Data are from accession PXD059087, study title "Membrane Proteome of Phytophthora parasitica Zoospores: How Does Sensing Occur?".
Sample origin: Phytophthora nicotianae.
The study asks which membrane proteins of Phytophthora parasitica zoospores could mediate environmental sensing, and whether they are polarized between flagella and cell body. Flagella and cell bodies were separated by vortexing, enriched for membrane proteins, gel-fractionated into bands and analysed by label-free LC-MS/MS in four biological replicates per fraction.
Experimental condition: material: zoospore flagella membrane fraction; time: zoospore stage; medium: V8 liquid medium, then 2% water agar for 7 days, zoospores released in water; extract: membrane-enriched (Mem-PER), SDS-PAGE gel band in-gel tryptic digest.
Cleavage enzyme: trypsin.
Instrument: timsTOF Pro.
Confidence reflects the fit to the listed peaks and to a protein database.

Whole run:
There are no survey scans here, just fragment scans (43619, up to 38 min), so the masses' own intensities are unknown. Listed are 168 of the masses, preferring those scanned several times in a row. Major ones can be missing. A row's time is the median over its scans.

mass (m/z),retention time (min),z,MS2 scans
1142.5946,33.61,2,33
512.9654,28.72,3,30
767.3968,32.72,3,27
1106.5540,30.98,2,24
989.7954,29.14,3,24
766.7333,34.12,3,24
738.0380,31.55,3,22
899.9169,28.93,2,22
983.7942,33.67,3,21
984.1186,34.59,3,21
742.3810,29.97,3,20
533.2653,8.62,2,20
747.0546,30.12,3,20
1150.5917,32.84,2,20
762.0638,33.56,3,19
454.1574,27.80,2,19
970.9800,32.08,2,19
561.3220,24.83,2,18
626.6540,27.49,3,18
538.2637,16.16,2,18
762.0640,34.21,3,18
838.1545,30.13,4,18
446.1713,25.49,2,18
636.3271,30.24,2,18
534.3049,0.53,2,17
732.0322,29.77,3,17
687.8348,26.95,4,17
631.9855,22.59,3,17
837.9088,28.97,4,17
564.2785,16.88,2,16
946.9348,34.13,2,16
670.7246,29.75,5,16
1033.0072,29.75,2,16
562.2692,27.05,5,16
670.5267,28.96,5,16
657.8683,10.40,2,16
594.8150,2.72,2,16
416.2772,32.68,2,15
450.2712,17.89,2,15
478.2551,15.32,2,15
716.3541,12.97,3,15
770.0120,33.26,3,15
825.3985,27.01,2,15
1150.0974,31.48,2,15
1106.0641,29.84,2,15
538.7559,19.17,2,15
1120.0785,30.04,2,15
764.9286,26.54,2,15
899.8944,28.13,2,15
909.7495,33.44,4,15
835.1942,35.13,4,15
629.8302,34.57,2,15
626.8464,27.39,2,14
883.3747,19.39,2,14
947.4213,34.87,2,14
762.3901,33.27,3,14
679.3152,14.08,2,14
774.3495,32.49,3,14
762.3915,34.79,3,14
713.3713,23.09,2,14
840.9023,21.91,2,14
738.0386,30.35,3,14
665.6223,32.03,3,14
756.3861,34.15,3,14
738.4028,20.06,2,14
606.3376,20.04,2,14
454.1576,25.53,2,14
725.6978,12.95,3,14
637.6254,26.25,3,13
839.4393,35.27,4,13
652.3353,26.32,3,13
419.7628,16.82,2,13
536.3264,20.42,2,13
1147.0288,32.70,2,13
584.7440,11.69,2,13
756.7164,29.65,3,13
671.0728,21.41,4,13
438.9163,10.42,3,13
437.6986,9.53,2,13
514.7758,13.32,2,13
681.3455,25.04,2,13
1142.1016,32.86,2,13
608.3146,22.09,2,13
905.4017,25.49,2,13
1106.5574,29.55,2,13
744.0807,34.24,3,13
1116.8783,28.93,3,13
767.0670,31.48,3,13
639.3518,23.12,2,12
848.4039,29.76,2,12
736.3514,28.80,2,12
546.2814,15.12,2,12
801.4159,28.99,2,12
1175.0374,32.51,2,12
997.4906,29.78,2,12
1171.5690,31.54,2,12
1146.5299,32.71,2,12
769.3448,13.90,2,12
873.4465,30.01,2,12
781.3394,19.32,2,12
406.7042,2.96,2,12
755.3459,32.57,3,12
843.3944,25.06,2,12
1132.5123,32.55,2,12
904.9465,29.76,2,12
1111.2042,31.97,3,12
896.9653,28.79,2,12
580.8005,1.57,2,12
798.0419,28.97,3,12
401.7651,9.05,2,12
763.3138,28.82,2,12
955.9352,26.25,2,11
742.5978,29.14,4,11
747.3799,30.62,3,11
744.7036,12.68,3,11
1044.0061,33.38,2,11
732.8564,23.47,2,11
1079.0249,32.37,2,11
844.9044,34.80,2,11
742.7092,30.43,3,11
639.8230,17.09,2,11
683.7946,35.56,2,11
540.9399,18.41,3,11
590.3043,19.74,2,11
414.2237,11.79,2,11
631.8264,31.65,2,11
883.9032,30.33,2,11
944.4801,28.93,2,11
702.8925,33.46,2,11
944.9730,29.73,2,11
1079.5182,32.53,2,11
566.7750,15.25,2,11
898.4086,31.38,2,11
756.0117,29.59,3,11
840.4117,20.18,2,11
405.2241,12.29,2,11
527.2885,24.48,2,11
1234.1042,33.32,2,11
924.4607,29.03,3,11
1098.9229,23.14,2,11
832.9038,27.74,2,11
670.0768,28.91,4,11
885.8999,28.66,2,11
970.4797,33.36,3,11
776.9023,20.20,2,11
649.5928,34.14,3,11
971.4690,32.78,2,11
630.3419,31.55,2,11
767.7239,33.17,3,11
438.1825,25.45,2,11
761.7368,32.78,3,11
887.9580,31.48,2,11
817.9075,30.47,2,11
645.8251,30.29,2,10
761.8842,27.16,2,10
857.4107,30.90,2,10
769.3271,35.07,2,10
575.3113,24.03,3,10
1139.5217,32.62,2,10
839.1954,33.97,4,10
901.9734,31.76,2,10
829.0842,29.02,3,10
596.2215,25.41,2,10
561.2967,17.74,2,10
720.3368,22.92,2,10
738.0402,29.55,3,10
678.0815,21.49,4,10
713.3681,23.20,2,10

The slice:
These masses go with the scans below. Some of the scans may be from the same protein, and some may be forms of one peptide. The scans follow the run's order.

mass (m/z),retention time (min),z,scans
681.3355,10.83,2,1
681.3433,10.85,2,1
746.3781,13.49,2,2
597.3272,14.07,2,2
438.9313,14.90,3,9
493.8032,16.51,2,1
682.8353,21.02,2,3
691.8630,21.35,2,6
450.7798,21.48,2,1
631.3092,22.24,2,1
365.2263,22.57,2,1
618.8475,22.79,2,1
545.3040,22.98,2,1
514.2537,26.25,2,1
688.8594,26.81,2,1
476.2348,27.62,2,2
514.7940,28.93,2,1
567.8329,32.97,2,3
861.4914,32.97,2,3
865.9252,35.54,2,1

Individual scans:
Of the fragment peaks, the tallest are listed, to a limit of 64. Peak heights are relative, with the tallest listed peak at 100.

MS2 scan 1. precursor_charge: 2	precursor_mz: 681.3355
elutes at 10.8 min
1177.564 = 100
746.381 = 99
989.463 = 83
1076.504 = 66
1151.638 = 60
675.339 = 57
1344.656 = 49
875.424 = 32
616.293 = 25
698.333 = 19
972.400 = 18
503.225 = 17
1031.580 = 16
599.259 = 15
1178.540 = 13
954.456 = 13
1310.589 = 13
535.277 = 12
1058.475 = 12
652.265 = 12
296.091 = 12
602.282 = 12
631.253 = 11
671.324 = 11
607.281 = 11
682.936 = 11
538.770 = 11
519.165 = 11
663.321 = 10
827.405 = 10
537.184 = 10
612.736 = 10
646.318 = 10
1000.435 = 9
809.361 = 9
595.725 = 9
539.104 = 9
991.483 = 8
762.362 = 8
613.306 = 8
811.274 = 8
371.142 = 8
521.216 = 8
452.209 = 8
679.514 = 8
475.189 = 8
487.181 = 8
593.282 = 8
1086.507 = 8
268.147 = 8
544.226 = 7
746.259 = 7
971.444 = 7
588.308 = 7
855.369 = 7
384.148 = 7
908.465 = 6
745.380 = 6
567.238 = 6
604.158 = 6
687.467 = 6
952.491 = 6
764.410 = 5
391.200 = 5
Proposed peptide: ALTSNEAVNADTR - very high, 99%
Protein: Crystallin J1A (AM587_10007955, W2ITA9)
Fragment assignments: 391.200 is y3; 599.259 is b6-NH3; 616.293 is b6; 675.339 is y6; 746.381 is y7; 875.424 is y8; 954.456 is b10-NH3; 971.444 is y9-H2O; 989.463 is y9; 1058.475 is y10-H2O; 1076.504 is y10; 1086.507 is b11; 1177.564 is y11

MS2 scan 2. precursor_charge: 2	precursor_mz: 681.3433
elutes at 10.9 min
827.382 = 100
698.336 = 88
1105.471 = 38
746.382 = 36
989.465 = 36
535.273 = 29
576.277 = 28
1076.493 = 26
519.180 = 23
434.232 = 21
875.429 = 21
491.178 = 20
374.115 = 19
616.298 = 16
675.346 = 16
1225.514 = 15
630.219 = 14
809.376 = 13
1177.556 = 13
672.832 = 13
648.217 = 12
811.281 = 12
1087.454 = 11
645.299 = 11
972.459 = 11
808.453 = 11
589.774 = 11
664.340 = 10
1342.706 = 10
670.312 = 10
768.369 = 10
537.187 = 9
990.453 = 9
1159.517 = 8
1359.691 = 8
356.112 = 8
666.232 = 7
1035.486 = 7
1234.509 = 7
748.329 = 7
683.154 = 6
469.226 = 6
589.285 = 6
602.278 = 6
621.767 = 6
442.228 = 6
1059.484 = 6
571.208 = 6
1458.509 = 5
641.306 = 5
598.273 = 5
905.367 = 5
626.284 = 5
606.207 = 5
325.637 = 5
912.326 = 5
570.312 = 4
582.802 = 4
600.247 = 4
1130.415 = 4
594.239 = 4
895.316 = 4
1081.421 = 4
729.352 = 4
The same precursor as scan 1 and at about the same time. Recurring here: that scan's b6, y6, y7, y8, y9, y10 and y11.
Proposed peptide: ALTSNEAVNADTR - very high, 99%
Protein: Crystallin J1A (AM587_10007955, W2ITA9)
Fragment assignments: 576.277 is y5; 589.285 is y11++; 616.298 is b6; 670.312 is b7-NH3; 672.832 is precursor-NH3++; 675.346 is y6; 729.352 is y7-NH3; 746.382 is y7; 875.429 is y8; 972.459 is y9-NH3; 989.465 is y9; 1059.484 is y10-NH3; 1076.493 is y10; 1177.556 is y11
Looks chimeric with: EEDYEYTAESK [z=2] - 535.273 is y5; 537.187 is b4; 666.232 is b5; 698.336 is y6; 827.382 is y7; 990.453 is y8; 1105.471 is y9; 1130.415 is b9

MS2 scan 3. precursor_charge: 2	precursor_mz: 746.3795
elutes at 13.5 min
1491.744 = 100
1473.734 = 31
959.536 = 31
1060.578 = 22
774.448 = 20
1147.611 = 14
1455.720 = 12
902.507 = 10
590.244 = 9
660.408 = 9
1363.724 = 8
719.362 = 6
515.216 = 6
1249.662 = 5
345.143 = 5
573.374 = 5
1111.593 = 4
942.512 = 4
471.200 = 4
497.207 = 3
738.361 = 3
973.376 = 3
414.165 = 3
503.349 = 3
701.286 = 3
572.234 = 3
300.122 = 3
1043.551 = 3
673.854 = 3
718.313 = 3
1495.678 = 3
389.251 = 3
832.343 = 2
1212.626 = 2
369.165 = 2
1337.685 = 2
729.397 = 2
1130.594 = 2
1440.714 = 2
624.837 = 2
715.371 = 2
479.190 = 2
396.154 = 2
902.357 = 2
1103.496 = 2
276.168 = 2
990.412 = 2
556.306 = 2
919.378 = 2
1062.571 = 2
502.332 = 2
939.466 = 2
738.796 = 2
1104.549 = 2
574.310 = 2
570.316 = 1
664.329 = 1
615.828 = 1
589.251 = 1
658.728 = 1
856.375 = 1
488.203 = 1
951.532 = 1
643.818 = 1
Proposed peptide: GADTSTGQNSALLTR - very high, 99%
Protein: Endonuclease/exonuclease/phosphatase domain-containing protein (L914_03121, W2NY42)
Fragment assignments: 276.168 is y2; 345.143 is b4; 389.251 is y3; 414.165 is b5-H2O; 502.332 is y4; 515.216 is b6-H2O; 572.234 is b7-H2O; 573.374 is y5; 574.310 is y11++; 590.244 is b7; 615.828 is y12-H2O++; 624.837 is y12++; 660.408 is y6; 701.286 is b8-NH3; 718.313 is b8; 774.448 is y7; 832.343 is b9; 902.357 is b10-NH3; 902.507 is y8; 919.378 is b10; 942.512 is y9-NH3; 959.536 is y9; 973.376 is b11-NH3; 990.412 is b11; 1043.551 is y10-NH3; 1060.578 is y10; 1103.496 is b12; 1130.594 is y11-NH3; 1147.611 is y11; 1491.744 is precursor

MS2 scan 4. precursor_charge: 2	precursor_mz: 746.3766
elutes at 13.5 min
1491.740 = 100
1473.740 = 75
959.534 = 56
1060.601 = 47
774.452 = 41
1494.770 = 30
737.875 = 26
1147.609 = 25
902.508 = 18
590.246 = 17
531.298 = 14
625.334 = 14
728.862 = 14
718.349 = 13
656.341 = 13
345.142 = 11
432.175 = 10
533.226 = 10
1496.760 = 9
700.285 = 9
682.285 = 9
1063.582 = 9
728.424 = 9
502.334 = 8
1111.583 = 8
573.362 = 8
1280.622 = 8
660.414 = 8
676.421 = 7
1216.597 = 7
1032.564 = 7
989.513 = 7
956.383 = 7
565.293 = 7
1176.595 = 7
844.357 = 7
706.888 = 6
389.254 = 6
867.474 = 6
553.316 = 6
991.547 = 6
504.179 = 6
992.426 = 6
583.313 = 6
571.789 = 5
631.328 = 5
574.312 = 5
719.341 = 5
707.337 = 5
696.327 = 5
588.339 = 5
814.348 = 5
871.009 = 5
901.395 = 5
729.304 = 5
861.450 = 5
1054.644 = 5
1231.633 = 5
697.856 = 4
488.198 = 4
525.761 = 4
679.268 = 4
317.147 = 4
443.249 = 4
The same precursor as scan 3 and at about the same time. Recurring here: scan 3's y4, y6, y7, y8, y9, y10, y11 and y11++.
Proposed peptide: GADTSTGQNSALLTR - very high, 99%
Protein: Endonuclease/exonuclease/phosphatase domain-containing protein (L914_03121, W2NY42)
Fragment assignments: 317.147 is a4; 345.142 is b4; 389.254 is y3; 432.175 is b5; 443.249 is y8-NH3++; 502.334 is y4; 533.226 is b6; 574.312 is y11++; 590.246 is b7; 660.414 is y6; 700.285 is b8-H2O; 737.875 is precursor-NH3++; 774.452 is y7; 814.348 is b9-H2O; 902.508 is y8; 959.534 is y9; 1060.601 is y10; 1147.609 is y11; 1216.597 is b13; 1231.633 is y12-NH3

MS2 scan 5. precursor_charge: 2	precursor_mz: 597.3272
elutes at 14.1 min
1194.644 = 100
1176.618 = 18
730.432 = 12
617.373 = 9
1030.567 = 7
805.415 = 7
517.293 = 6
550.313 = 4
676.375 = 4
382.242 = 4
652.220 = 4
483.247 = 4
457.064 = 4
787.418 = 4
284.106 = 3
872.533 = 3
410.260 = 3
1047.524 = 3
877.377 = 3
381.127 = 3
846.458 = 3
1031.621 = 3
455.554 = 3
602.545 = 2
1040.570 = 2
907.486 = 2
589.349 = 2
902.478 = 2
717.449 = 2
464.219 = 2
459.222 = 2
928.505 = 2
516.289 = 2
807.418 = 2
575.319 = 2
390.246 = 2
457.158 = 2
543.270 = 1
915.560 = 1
Proposed peptide: M[Oxidation]KSTVIELEK - low, 55%
Protein: Obg ATPase 1 (AM588_10006559, A0A0W8DLE8), if the peptide is right
Fragment assignments: 464.219 is b4; 676.375 is b6; 730.432 is y6; 805.415 is b7; 1047.524 is b9

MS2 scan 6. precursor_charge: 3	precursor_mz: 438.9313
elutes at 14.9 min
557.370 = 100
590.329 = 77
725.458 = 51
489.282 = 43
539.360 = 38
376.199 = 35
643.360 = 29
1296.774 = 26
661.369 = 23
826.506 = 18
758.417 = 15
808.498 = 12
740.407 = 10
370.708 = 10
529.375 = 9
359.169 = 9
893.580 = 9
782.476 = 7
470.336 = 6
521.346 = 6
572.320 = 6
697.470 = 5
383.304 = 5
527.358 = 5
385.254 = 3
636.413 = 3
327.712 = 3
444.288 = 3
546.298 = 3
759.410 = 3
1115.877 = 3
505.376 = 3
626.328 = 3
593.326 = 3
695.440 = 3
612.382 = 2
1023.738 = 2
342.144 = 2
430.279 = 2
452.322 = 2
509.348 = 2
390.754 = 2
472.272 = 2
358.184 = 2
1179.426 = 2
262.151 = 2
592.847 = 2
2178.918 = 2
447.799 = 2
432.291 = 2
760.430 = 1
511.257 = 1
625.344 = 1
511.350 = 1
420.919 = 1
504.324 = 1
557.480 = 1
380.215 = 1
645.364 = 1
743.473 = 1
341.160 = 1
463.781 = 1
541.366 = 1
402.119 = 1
Proposed peptide: no confident match

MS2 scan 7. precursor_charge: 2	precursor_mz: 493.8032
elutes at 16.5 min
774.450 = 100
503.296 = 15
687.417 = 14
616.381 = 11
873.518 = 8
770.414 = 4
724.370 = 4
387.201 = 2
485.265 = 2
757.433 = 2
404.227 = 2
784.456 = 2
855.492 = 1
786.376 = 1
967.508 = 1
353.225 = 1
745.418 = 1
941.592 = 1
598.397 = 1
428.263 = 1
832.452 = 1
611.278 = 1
Proposed peptide: LVSAIVQTR - very high, 99%
Protein: MI domain-containing protein (L917_02862, W2LUU0)
Fragment assignments: 387.201 is y3-NH3; 404.227 is y3; 503.296 is y4; 616.381 is y5; 687.417 is y6; 774.450 is y7; 873.518 is y8

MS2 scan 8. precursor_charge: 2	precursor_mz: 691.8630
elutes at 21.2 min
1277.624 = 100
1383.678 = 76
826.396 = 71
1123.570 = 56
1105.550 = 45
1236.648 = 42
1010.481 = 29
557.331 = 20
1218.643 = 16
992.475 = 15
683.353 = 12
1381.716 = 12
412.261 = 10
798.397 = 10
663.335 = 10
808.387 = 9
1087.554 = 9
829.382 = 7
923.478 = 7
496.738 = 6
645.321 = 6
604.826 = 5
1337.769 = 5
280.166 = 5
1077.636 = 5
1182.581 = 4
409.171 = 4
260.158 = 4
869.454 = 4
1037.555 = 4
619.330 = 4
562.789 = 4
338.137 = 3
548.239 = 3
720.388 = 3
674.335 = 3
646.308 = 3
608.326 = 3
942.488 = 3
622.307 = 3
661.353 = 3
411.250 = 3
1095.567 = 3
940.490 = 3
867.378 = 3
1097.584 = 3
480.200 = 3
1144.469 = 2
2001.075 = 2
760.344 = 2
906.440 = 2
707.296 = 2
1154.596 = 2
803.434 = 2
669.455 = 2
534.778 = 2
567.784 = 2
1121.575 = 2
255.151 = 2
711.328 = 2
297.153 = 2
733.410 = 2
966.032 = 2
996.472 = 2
Proposed peptide: unassigned

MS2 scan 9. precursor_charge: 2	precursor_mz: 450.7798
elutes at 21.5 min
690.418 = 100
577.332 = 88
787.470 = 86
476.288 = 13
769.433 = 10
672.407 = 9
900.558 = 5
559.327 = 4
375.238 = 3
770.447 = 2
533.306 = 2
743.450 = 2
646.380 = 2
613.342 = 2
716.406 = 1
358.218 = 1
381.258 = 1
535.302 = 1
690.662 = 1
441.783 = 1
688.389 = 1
Proposed peptide: LPLTTSLR - very high, 99%
Protein: Crooked neck protein 1 (AM587_10009570, W2M6S9)
Fragment assignments: 375.238 is y3; 441.783 is precursor-H2O++; 476.288 is y4; 559.327 is y5-H2O; 577.332 is y5; 672.407 is y6-H2O; 690.418 is y6; 770.447 is y7-NH3; 787.470 is y7; 900.558 is precursor

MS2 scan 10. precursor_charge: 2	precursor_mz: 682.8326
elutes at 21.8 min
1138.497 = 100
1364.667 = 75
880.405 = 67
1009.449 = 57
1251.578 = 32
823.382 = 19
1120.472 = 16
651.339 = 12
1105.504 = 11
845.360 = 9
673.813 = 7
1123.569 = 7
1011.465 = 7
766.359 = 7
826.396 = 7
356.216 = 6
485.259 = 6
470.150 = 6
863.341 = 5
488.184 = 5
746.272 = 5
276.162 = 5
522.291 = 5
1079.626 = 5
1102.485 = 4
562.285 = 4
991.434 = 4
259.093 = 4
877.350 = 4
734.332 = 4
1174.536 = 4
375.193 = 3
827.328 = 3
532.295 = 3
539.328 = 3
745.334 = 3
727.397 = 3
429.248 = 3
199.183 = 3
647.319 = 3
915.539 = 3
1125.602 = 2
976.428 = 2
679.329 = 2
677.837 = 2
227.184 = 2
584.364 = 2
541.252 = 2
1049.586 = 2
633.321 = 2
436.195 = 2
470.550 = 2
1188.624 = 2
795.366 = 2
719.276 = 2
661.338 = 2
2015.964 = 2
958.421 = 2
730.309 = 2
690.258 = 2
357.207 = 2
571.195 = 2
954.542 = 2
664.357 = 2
Proposed peptide: ILEEGGDEFVEK - very high, 99%
Protein: Crooked neck protein 1 (AM587_10009570, W2M6S9)
Fragment assignments: 199.183 is a2; 259.093 is internal EE; 356.216 is b3; 357.207 is y3-H2O; 485.259 is b4; 522.291 is y4; 633.321 is y5-H2O; 651.339 is y5; 766.359 is y6; 823.382 is y7; 880.405 is y8; 991.434 is y9-H2O; 1009.449 is y9; 1120.472 is y10-H2O; 1138.497 is y10; 1251.578 is y11

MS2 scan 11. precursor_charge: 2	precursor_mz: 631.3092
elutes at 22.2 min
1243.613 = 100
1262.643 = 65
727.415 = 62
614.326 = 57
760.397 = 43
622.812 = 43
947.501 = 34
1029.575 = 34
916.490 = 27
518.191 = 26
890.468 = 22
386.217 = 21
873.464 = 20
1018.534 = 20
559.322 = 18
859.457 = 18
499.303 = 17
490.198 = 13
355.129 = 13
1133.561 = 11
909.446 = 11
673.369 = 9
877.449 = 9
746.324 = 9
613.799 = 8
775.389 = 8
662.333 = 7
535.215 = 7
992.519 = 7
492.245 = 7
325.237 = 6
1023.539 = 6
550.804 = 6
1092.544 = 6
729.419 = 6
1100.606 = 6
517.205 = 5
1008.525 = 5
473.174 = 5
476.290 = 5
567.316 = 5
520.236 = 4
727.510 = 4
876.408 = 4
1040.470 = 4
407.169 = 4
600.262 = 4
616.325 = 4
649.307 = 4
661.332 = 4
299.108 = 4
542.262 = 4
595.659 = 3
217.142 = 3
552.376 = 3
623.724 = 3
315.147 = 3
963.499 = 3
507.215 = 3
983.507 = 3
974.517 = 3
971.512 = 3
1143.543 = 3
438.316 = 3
Proposed peptide: QDAGYIDLPNR - very high, 99%
Protein: Carboxypeptidase (L914_09875, W2N8D4)
Fragment assignments: 355.129 is b4-NH3; 386.217 is y3; 499.303 is y4; 517.205 is b5-H2O; 518.191 is b5-NH3; 535.215 is b5; 614.326 is y5; 727.415 is y6; 876.408 is b8; 890.468 is y7; 947.501 is y8; 1018.534 is y9; 1133.561 is y10

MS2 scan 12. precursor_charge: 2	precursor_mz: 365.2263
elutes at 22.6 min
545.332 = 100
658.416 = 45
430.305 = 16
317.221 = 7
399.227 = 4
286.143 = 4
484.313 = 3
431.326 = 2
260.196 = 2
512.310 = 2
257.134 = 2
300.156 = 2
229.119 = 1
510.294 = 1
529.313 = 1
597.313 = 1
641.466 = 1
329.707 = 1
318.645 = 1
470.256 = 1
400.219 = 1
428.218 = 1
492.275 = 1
Proposed peptide: ALN[Deamidated]AVIK - high, 85%
Protein: Uncharacterized protein (L917_01555, W2LWL1)
Fragment assignments: 229.119 is internal LN[Deamidated]; 260.196 is y2; 286.143 is internal N[Deamidated]AV; 300.156 is b3; 329.707 is y6++; 399.227 is internal LN[Deamidated]AV; 430.305 is y4; 470.256 is b5; 545.332 is y5; 658.416 is y6

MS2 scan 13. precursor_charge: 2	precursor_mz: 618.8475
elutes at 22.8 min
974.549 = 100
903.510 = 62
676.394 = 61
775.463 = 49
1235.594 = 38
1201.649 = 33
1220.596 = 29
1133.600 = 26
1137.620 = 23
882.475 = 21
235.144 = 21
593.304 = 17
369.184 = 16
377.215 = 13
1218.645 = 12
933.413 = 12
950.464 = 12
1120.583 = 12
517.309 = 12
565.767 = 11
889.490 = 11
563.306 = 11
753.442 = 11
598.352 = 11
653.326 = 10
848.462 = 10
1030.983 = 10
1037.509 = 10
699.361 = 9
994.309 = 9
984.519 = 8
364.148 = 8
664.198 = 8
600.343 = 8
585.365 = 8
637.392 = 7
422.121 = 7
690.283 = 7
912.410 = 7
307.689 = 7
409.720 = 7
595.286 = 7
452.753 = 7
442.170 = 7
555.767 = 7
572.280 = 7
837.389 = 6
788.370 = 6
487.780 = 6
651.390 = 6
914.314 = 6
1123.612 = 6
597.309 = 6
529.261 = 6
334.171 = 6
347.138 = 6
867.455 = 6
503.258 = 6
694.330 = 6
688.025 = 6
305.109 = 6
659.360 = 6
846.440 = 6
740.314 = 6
Proposed peptide: VYAQVLSVTEK - very high, 99%
Protein: Crystallin J1A (AM587_10007955, W2ITA9)
Fragment assignments: 235.144 is a2; 334.171 is b3; 487.780 is y9++; 563.306 is y5; 659.360 is y6-NH3; 676.394 is y6; 775.463 is y7; 903.510 is y8; 974.549 is y9; 1120.583 is y10-NH3; 1137.620 is y10

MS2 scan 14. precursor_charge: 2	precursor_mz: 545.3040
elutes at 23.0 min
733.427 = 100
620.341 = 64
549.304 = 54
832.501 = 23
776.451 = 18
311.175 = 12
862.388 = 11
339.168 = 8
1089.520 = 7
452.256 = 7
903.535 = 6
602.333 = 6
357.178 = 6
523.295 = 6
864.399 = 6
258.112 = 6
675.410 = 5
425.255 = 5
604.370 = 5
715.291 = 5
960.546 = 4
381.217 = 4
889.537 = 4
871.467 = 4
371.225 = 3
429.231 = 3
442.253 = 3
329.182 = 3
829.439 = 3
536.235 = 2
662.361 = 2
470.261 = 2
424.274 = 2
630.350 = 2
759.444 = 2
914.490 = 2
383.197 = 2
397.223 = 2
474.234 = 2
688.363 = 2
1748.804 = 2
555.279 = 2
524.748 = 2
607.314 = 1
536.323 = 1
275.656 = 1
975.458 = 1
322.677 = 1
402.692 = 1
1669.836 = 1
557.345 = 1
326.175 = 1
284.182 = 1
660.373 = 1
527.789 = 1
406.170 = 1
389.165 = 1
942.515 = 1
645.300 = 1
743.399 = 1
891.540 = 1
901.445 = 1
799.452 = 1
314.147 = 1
Proposed peptide: EGAVLAPAFSK - very high, 99%
Protein: MI domain-containing protein (L917_02862, W2LUU0)
Fragment assignments: 258.112 is b3; 329.182 is a4; 339.168 is b4-H2O; 357.178 is b4; 381.217 is y3; 452.256 is y4; 470.261 is b5; 523.295 is b6-H2O; 549.304 is y5; 602.333 is y6-H2O; 620.341 is y6; 733.427 is y7; 832.501 is y8; 903.535 is y9; 960.546 is y10
Looks chimeric with: SIITAGSIVTK [z=2] - 604.370 is y6; 630.350 is b7; 675.410 is y7; 776.451 is y8; 889.537 is y9

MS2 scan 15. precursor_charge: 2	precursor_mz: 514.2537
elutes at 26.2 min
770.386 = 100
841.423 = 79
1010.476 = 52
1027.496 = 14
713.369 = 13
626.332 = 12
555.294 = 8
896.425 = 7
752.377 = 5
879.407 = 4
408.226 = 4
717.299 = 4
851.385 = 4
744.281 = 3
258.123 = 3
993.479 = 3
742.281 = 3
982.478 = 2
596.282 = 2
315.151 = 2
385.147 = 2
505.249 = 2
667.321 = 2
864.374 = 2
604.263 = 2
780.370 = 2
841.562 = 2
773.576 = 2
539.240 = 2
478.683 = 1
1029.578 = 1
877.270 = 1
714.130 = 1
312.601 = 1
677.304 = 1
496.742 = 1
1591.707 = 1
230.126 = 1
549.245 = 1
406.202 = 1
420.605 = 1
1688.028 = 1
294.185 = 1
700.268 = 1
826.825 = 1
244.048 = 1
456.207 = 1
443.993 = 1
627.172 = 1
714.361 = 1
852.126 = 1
Proposed peptide: WAGSAFGGFK - very high, 99%
Protein: S-(hydroxymethyl)glutathione dehydrogenase (AM587_10010865, A0A0W8C5I5)
Fragment assignments: 230.126 is a2; 258.123 is b2; 294.185 is y2; 315.151 is b3; 408.226 is y4; 505.249 is precursor-H2O++; 555.294 is y5; 626.332 is y6; 677.304 is b7; 713.369 is y7; 752.377 is y8-H2O; 770.386 is y8; 841.423 is y9

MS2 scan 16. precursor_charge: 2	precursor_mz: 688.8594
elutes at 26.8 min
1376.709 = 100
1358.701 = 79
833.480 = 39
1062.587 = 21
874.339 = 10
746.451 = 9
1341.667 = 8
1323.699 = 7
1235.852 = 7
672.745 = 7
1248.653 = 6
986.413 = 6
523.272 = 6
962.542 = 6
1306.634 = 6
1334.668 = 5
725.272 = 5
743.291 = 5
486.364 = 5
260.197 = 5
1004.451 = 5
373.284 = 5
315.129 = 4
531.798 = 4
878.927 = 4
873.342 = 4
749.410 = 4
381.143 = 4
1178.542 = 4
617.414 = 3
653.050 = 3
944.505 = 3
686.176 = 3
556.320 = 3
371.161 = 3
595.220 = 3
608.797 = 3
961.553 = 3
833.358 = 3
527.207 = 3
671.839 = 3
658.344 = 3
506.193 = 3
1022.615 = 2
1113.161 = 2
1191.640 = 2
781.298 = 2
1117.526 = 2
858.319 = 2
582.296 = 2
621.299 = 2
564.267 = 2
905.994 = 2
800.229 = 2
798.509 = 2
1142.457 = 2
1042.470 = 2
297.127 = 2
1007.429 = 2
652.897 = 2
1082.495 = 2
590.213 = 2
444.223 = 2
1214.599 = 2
Proposed peptide: QGETQSEMLLLK - very high, 99%
Protein: Cyclic nucleotide-binding domain-containing protein (AM587_10001915, W2JNG9)
Fragment assignments: 260.197 is y2; 315.129 is b3; 373.284 is y3; 486.364 is y4; 527.207 is b5-NH3; 531.798 is y9++; 617.414 is y5; 743.291 is b7-NH3; 746.451 is y6; 833.480 is y7; 873.342 is b8-H2O; 874.339 is b8-NH3; 944.505 is y8-NH3; 961.553 is y8; 986.413 is b9-H2O; 1004.451 is b9; 1062.587 is y9; 1117.526 is b10; 1191.640 is y10; 1248.653 is y11; 1376.709 is precursor

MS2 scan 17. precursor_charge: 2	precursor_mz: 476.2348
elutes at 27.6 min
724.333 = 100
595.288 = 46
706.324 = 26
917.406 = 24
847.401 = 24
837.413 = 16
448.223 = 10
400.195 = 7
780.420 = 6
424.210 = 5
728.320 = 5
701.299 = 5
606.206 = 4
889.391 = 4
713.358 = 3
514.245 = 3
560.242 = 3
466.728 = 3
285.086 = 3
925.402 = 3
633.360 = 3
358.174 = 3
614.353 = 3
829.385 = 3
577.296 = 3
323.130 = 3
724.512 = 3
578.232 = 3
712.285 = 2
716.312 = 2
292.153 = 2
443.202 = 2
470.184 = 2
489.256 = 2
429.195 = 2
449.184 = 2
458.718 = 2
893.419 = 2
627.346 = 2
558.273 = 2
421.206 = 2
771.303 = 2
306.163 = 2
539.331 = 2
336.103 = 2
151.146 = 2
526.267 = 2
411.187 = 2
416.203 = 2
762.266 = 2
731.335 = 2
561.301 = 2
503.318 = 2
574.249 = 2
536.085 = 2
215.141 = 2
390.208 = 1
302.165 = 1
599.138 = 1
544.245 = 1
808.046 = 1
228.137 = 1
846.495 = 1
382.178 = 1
Proposed peptide: NLEFWDK - high, 95%
Protein: Crooked neck protein 1 (AM587_10009570, W2M6S9)
Fragment assignments: 228.137 is b2; 448.223 is y3; 449.184 is internal FWD; 595.288 is y4; 706.324 is y5-H2O; 724.333 is y5; 837.413 is y6

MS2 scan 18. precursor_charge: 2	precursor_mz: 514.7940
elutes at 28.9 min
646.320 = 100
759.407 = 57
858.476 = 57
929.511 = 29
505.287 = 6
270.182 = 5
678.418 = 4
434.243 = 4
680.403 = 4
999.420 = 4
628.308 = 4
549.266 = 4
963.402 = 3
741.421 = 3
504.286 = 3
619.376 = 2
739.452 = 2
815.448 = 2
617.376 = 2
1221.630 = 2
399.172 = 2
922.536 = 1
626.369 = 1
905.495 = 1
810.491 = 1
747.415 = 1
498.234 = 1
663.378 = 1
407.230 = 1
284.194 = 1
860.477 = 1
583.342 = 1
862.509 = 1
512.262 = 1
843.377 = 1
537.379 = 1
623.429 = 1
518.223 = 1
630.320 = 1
Proposed peptide: VAVLPDWTK - very high, 99%
Protein: Uncharacterized protein (L915_09056, W2GTV5)
Fragment assignments: 270.182 is b3; 434.243 is y3; 549.266 is y4; 628.308 is y5-H2O; 646.320 is y5; 759.407 is y6; 858.476 is y7; 929.511 is y8

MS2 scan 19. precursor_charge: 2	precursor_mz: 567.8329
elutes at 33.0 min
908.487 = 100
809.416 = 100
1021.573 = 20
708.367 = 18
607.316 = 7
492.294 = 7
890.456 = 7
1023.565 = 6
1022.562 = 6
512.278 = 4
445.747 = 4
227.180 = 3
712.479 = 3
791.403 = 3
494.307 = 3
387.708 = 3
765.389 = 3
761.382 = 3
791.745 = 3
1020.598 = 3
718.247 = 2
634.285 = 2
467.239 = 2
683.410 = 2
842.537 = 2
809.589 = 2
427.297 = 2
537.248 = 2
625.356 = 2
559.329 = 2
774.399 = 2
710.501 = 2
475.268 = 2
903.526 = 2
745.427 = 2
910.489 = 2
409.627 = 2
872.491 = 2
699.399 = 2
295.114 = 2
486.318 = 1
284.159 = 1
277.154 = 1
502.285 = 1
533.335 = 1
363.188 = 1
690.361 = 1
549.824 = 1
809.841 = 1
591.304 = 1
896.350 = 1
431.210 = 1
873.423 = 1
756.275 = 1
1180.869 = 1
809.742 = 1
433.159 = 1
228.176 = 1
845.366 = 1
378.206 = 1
Proposed peptide: ILVTTDLFGR - very high, 99%
Protein: RNA helicase (L914_06822, W2NLS8)
Fragment assignments: 427.297 is b4; 445.747 is y8-H2O++; 475.268 is y4-NH3; 492.294 is y4; 502.285 is y9-H2O++; 607.316 is y5; 625.356 is b6-H2O; 690.361 is y6-H2O; 708.367 is y6; 791.403 is y7-H2O; 809.416 is y7; 903.526 is b8; 908.487 is y8; 1021.573 is y9

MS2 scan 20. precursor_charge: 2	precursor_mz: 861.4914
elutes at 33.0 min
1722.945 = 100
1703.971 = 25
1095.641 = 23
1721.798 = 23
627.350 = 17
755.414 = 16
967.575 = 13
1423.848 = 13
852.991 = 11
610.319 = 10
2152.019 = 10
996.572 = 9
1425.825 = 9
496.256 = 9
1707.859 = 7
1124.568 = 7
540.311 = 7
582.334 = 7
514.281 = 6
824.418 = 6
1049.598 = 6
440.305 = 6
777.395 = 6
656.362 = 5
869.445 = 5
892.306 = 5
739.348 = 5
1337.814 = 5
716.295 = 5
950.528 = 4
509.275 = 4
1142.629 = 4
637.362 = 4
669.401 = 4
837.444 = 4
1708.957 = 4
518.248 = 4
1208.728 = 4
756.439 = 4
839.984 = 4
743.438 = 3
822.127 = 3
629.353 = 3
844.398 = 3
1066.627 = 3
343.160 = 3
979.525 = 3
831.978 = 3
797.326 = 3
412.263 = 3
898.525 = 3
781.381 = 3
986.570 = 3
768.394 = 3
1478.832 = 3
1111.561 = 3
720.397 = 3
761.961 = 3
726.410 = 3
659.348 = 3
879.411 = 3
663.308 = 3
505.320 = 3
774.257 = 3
Proposed peptide: QAVSQIVQIVDTPVPK - high, 90%
Protein: Crooked neck protein 1 (AM587_10009570, W2M6S9)
Fragment assignments: 496.256 is b5-H2O; 610.319 is b6-NH3; 627.350 is b6; 656.362 is y6; 726.410 is b7; 837.444 is b8-NH3; 852.991 is precursor-NH3++; 950.528 is b9-NH3; 996.572 is y9; 1049.598 is b10-NH3; 1066.627 is b10; 1095.641 is y10; 1208.728 is y11; 1478.832 is b14

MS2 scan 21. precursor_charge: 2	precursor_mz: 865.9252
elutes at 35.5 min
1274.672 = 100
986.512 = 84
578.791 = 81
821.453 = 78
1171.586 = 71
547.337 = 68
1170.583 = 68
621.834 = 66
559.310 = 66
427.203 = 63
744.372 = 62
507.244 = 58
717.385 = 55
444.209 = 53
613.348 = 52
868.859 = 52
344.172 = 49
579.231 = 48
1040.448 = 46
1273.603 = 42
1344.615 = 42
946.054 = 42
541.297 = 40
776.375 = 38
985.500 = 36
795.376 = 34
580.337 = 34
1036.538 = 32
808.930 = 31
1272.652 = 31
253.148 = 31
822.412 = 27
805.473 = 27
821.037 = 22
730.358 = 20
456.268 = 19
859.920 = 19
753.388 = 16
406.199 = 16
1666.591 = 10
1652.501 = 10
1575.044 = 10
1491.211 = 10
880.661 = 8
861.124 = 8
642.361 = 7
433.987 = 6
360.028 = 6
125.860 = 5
Proposed peptide: unidentified

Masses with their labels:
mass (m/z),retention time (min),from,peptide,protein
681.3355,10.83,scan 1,ALTSNEAVNADTR,Crystallin J1A (W2ITA9)
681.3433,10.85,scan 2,ALTSNEAVNADTR,Crystallin J1A (W2ITA9)
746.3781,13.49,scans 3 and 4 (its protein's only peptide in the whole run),GADTSTGQNSALLTR,Endonuclease/exonuclease/phosphatase domain-containing protein (W2NY42) (rests on one peptide)
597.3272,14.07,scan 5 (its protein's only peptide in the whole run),M[Oxidation]KSTVIELEK (uncertain),"Obg ATPase 1 (A0A0W8DLE8), if the peptide is right (rests on one peptide)"
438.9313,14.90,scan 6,unassigned,-
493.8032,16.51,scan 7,LVSAIVQTR,MI domain-containing protein (W2LUU0)
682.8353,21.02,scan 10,ILEEGGDEFVEK,Crooked neck protein 1 (W2M6S9)
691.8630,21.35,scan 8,unassigned,-
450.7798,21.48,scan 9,LPLTTSLR,Crooked neck protein 1 (W2M6S9)
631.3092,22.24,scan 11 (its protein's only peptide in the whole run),QDAGYIDLPNR,Carboxypeptidase (W2N8D4) (rests on one peptide)
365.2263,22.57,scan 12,ALN[Deamidated]AVIK,Uncharacterized protein (W2LWL1)
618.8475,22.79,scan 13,VYAQVLSVTEK,Crystallin J1A (W2ITA9)
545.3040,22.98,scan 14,EGAVLAPAFSK,MI domain-containing protein (W2LUU0)
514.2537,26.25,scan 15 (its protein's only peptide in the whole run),WAGSAFGGFK,S-(hydroxymethyl)glutathione dehydrogenase (A0A0W8C5I5) (rests on one peptide)
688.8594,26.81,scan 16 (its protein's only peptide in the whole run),QGETQSEMLLLK,Cyclic nucleotide-binding domain-containing protein (W2JNG9) (rests on one peptide)
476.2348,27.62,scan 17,NLEFWDK,Crooked neck protein 1 (W2M6S9)
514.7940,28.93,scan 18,VAVLPDWTK,Uncharacterized protein (W2GTV5)
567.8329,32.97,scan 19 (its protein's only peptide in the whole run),ILVTTDLFGR,RNA helicase (W2NLS8) (rests on one peptide)
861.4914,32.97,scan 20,QAVSQIVQIVDTPVPK,Crooked neck protein 1 (W2M6S9)
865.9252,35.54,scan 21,unassigned,-

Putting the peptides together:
- Scans 1, 2 and 13: 2 peptides of Crystallin J1A (AM587_10007955, W2ITA9). These scans cover residues 247-259 and 351-361 of its 364 residues.
- Scans 7 and 14: 2 peptides of MI domain-containing protein (L917_02862, W2LUU0). These scans cover residues 1360-1368 and 1384-1394 of its 1424 residues.
- Scans 9, 10, 17 and 20: 4 peptides of Crooked neck protein 1 (AM587_10009570, W2M6S9). These scans cover residues 26-32, 69-84, 103-114 and 643-650 of its 740 residues.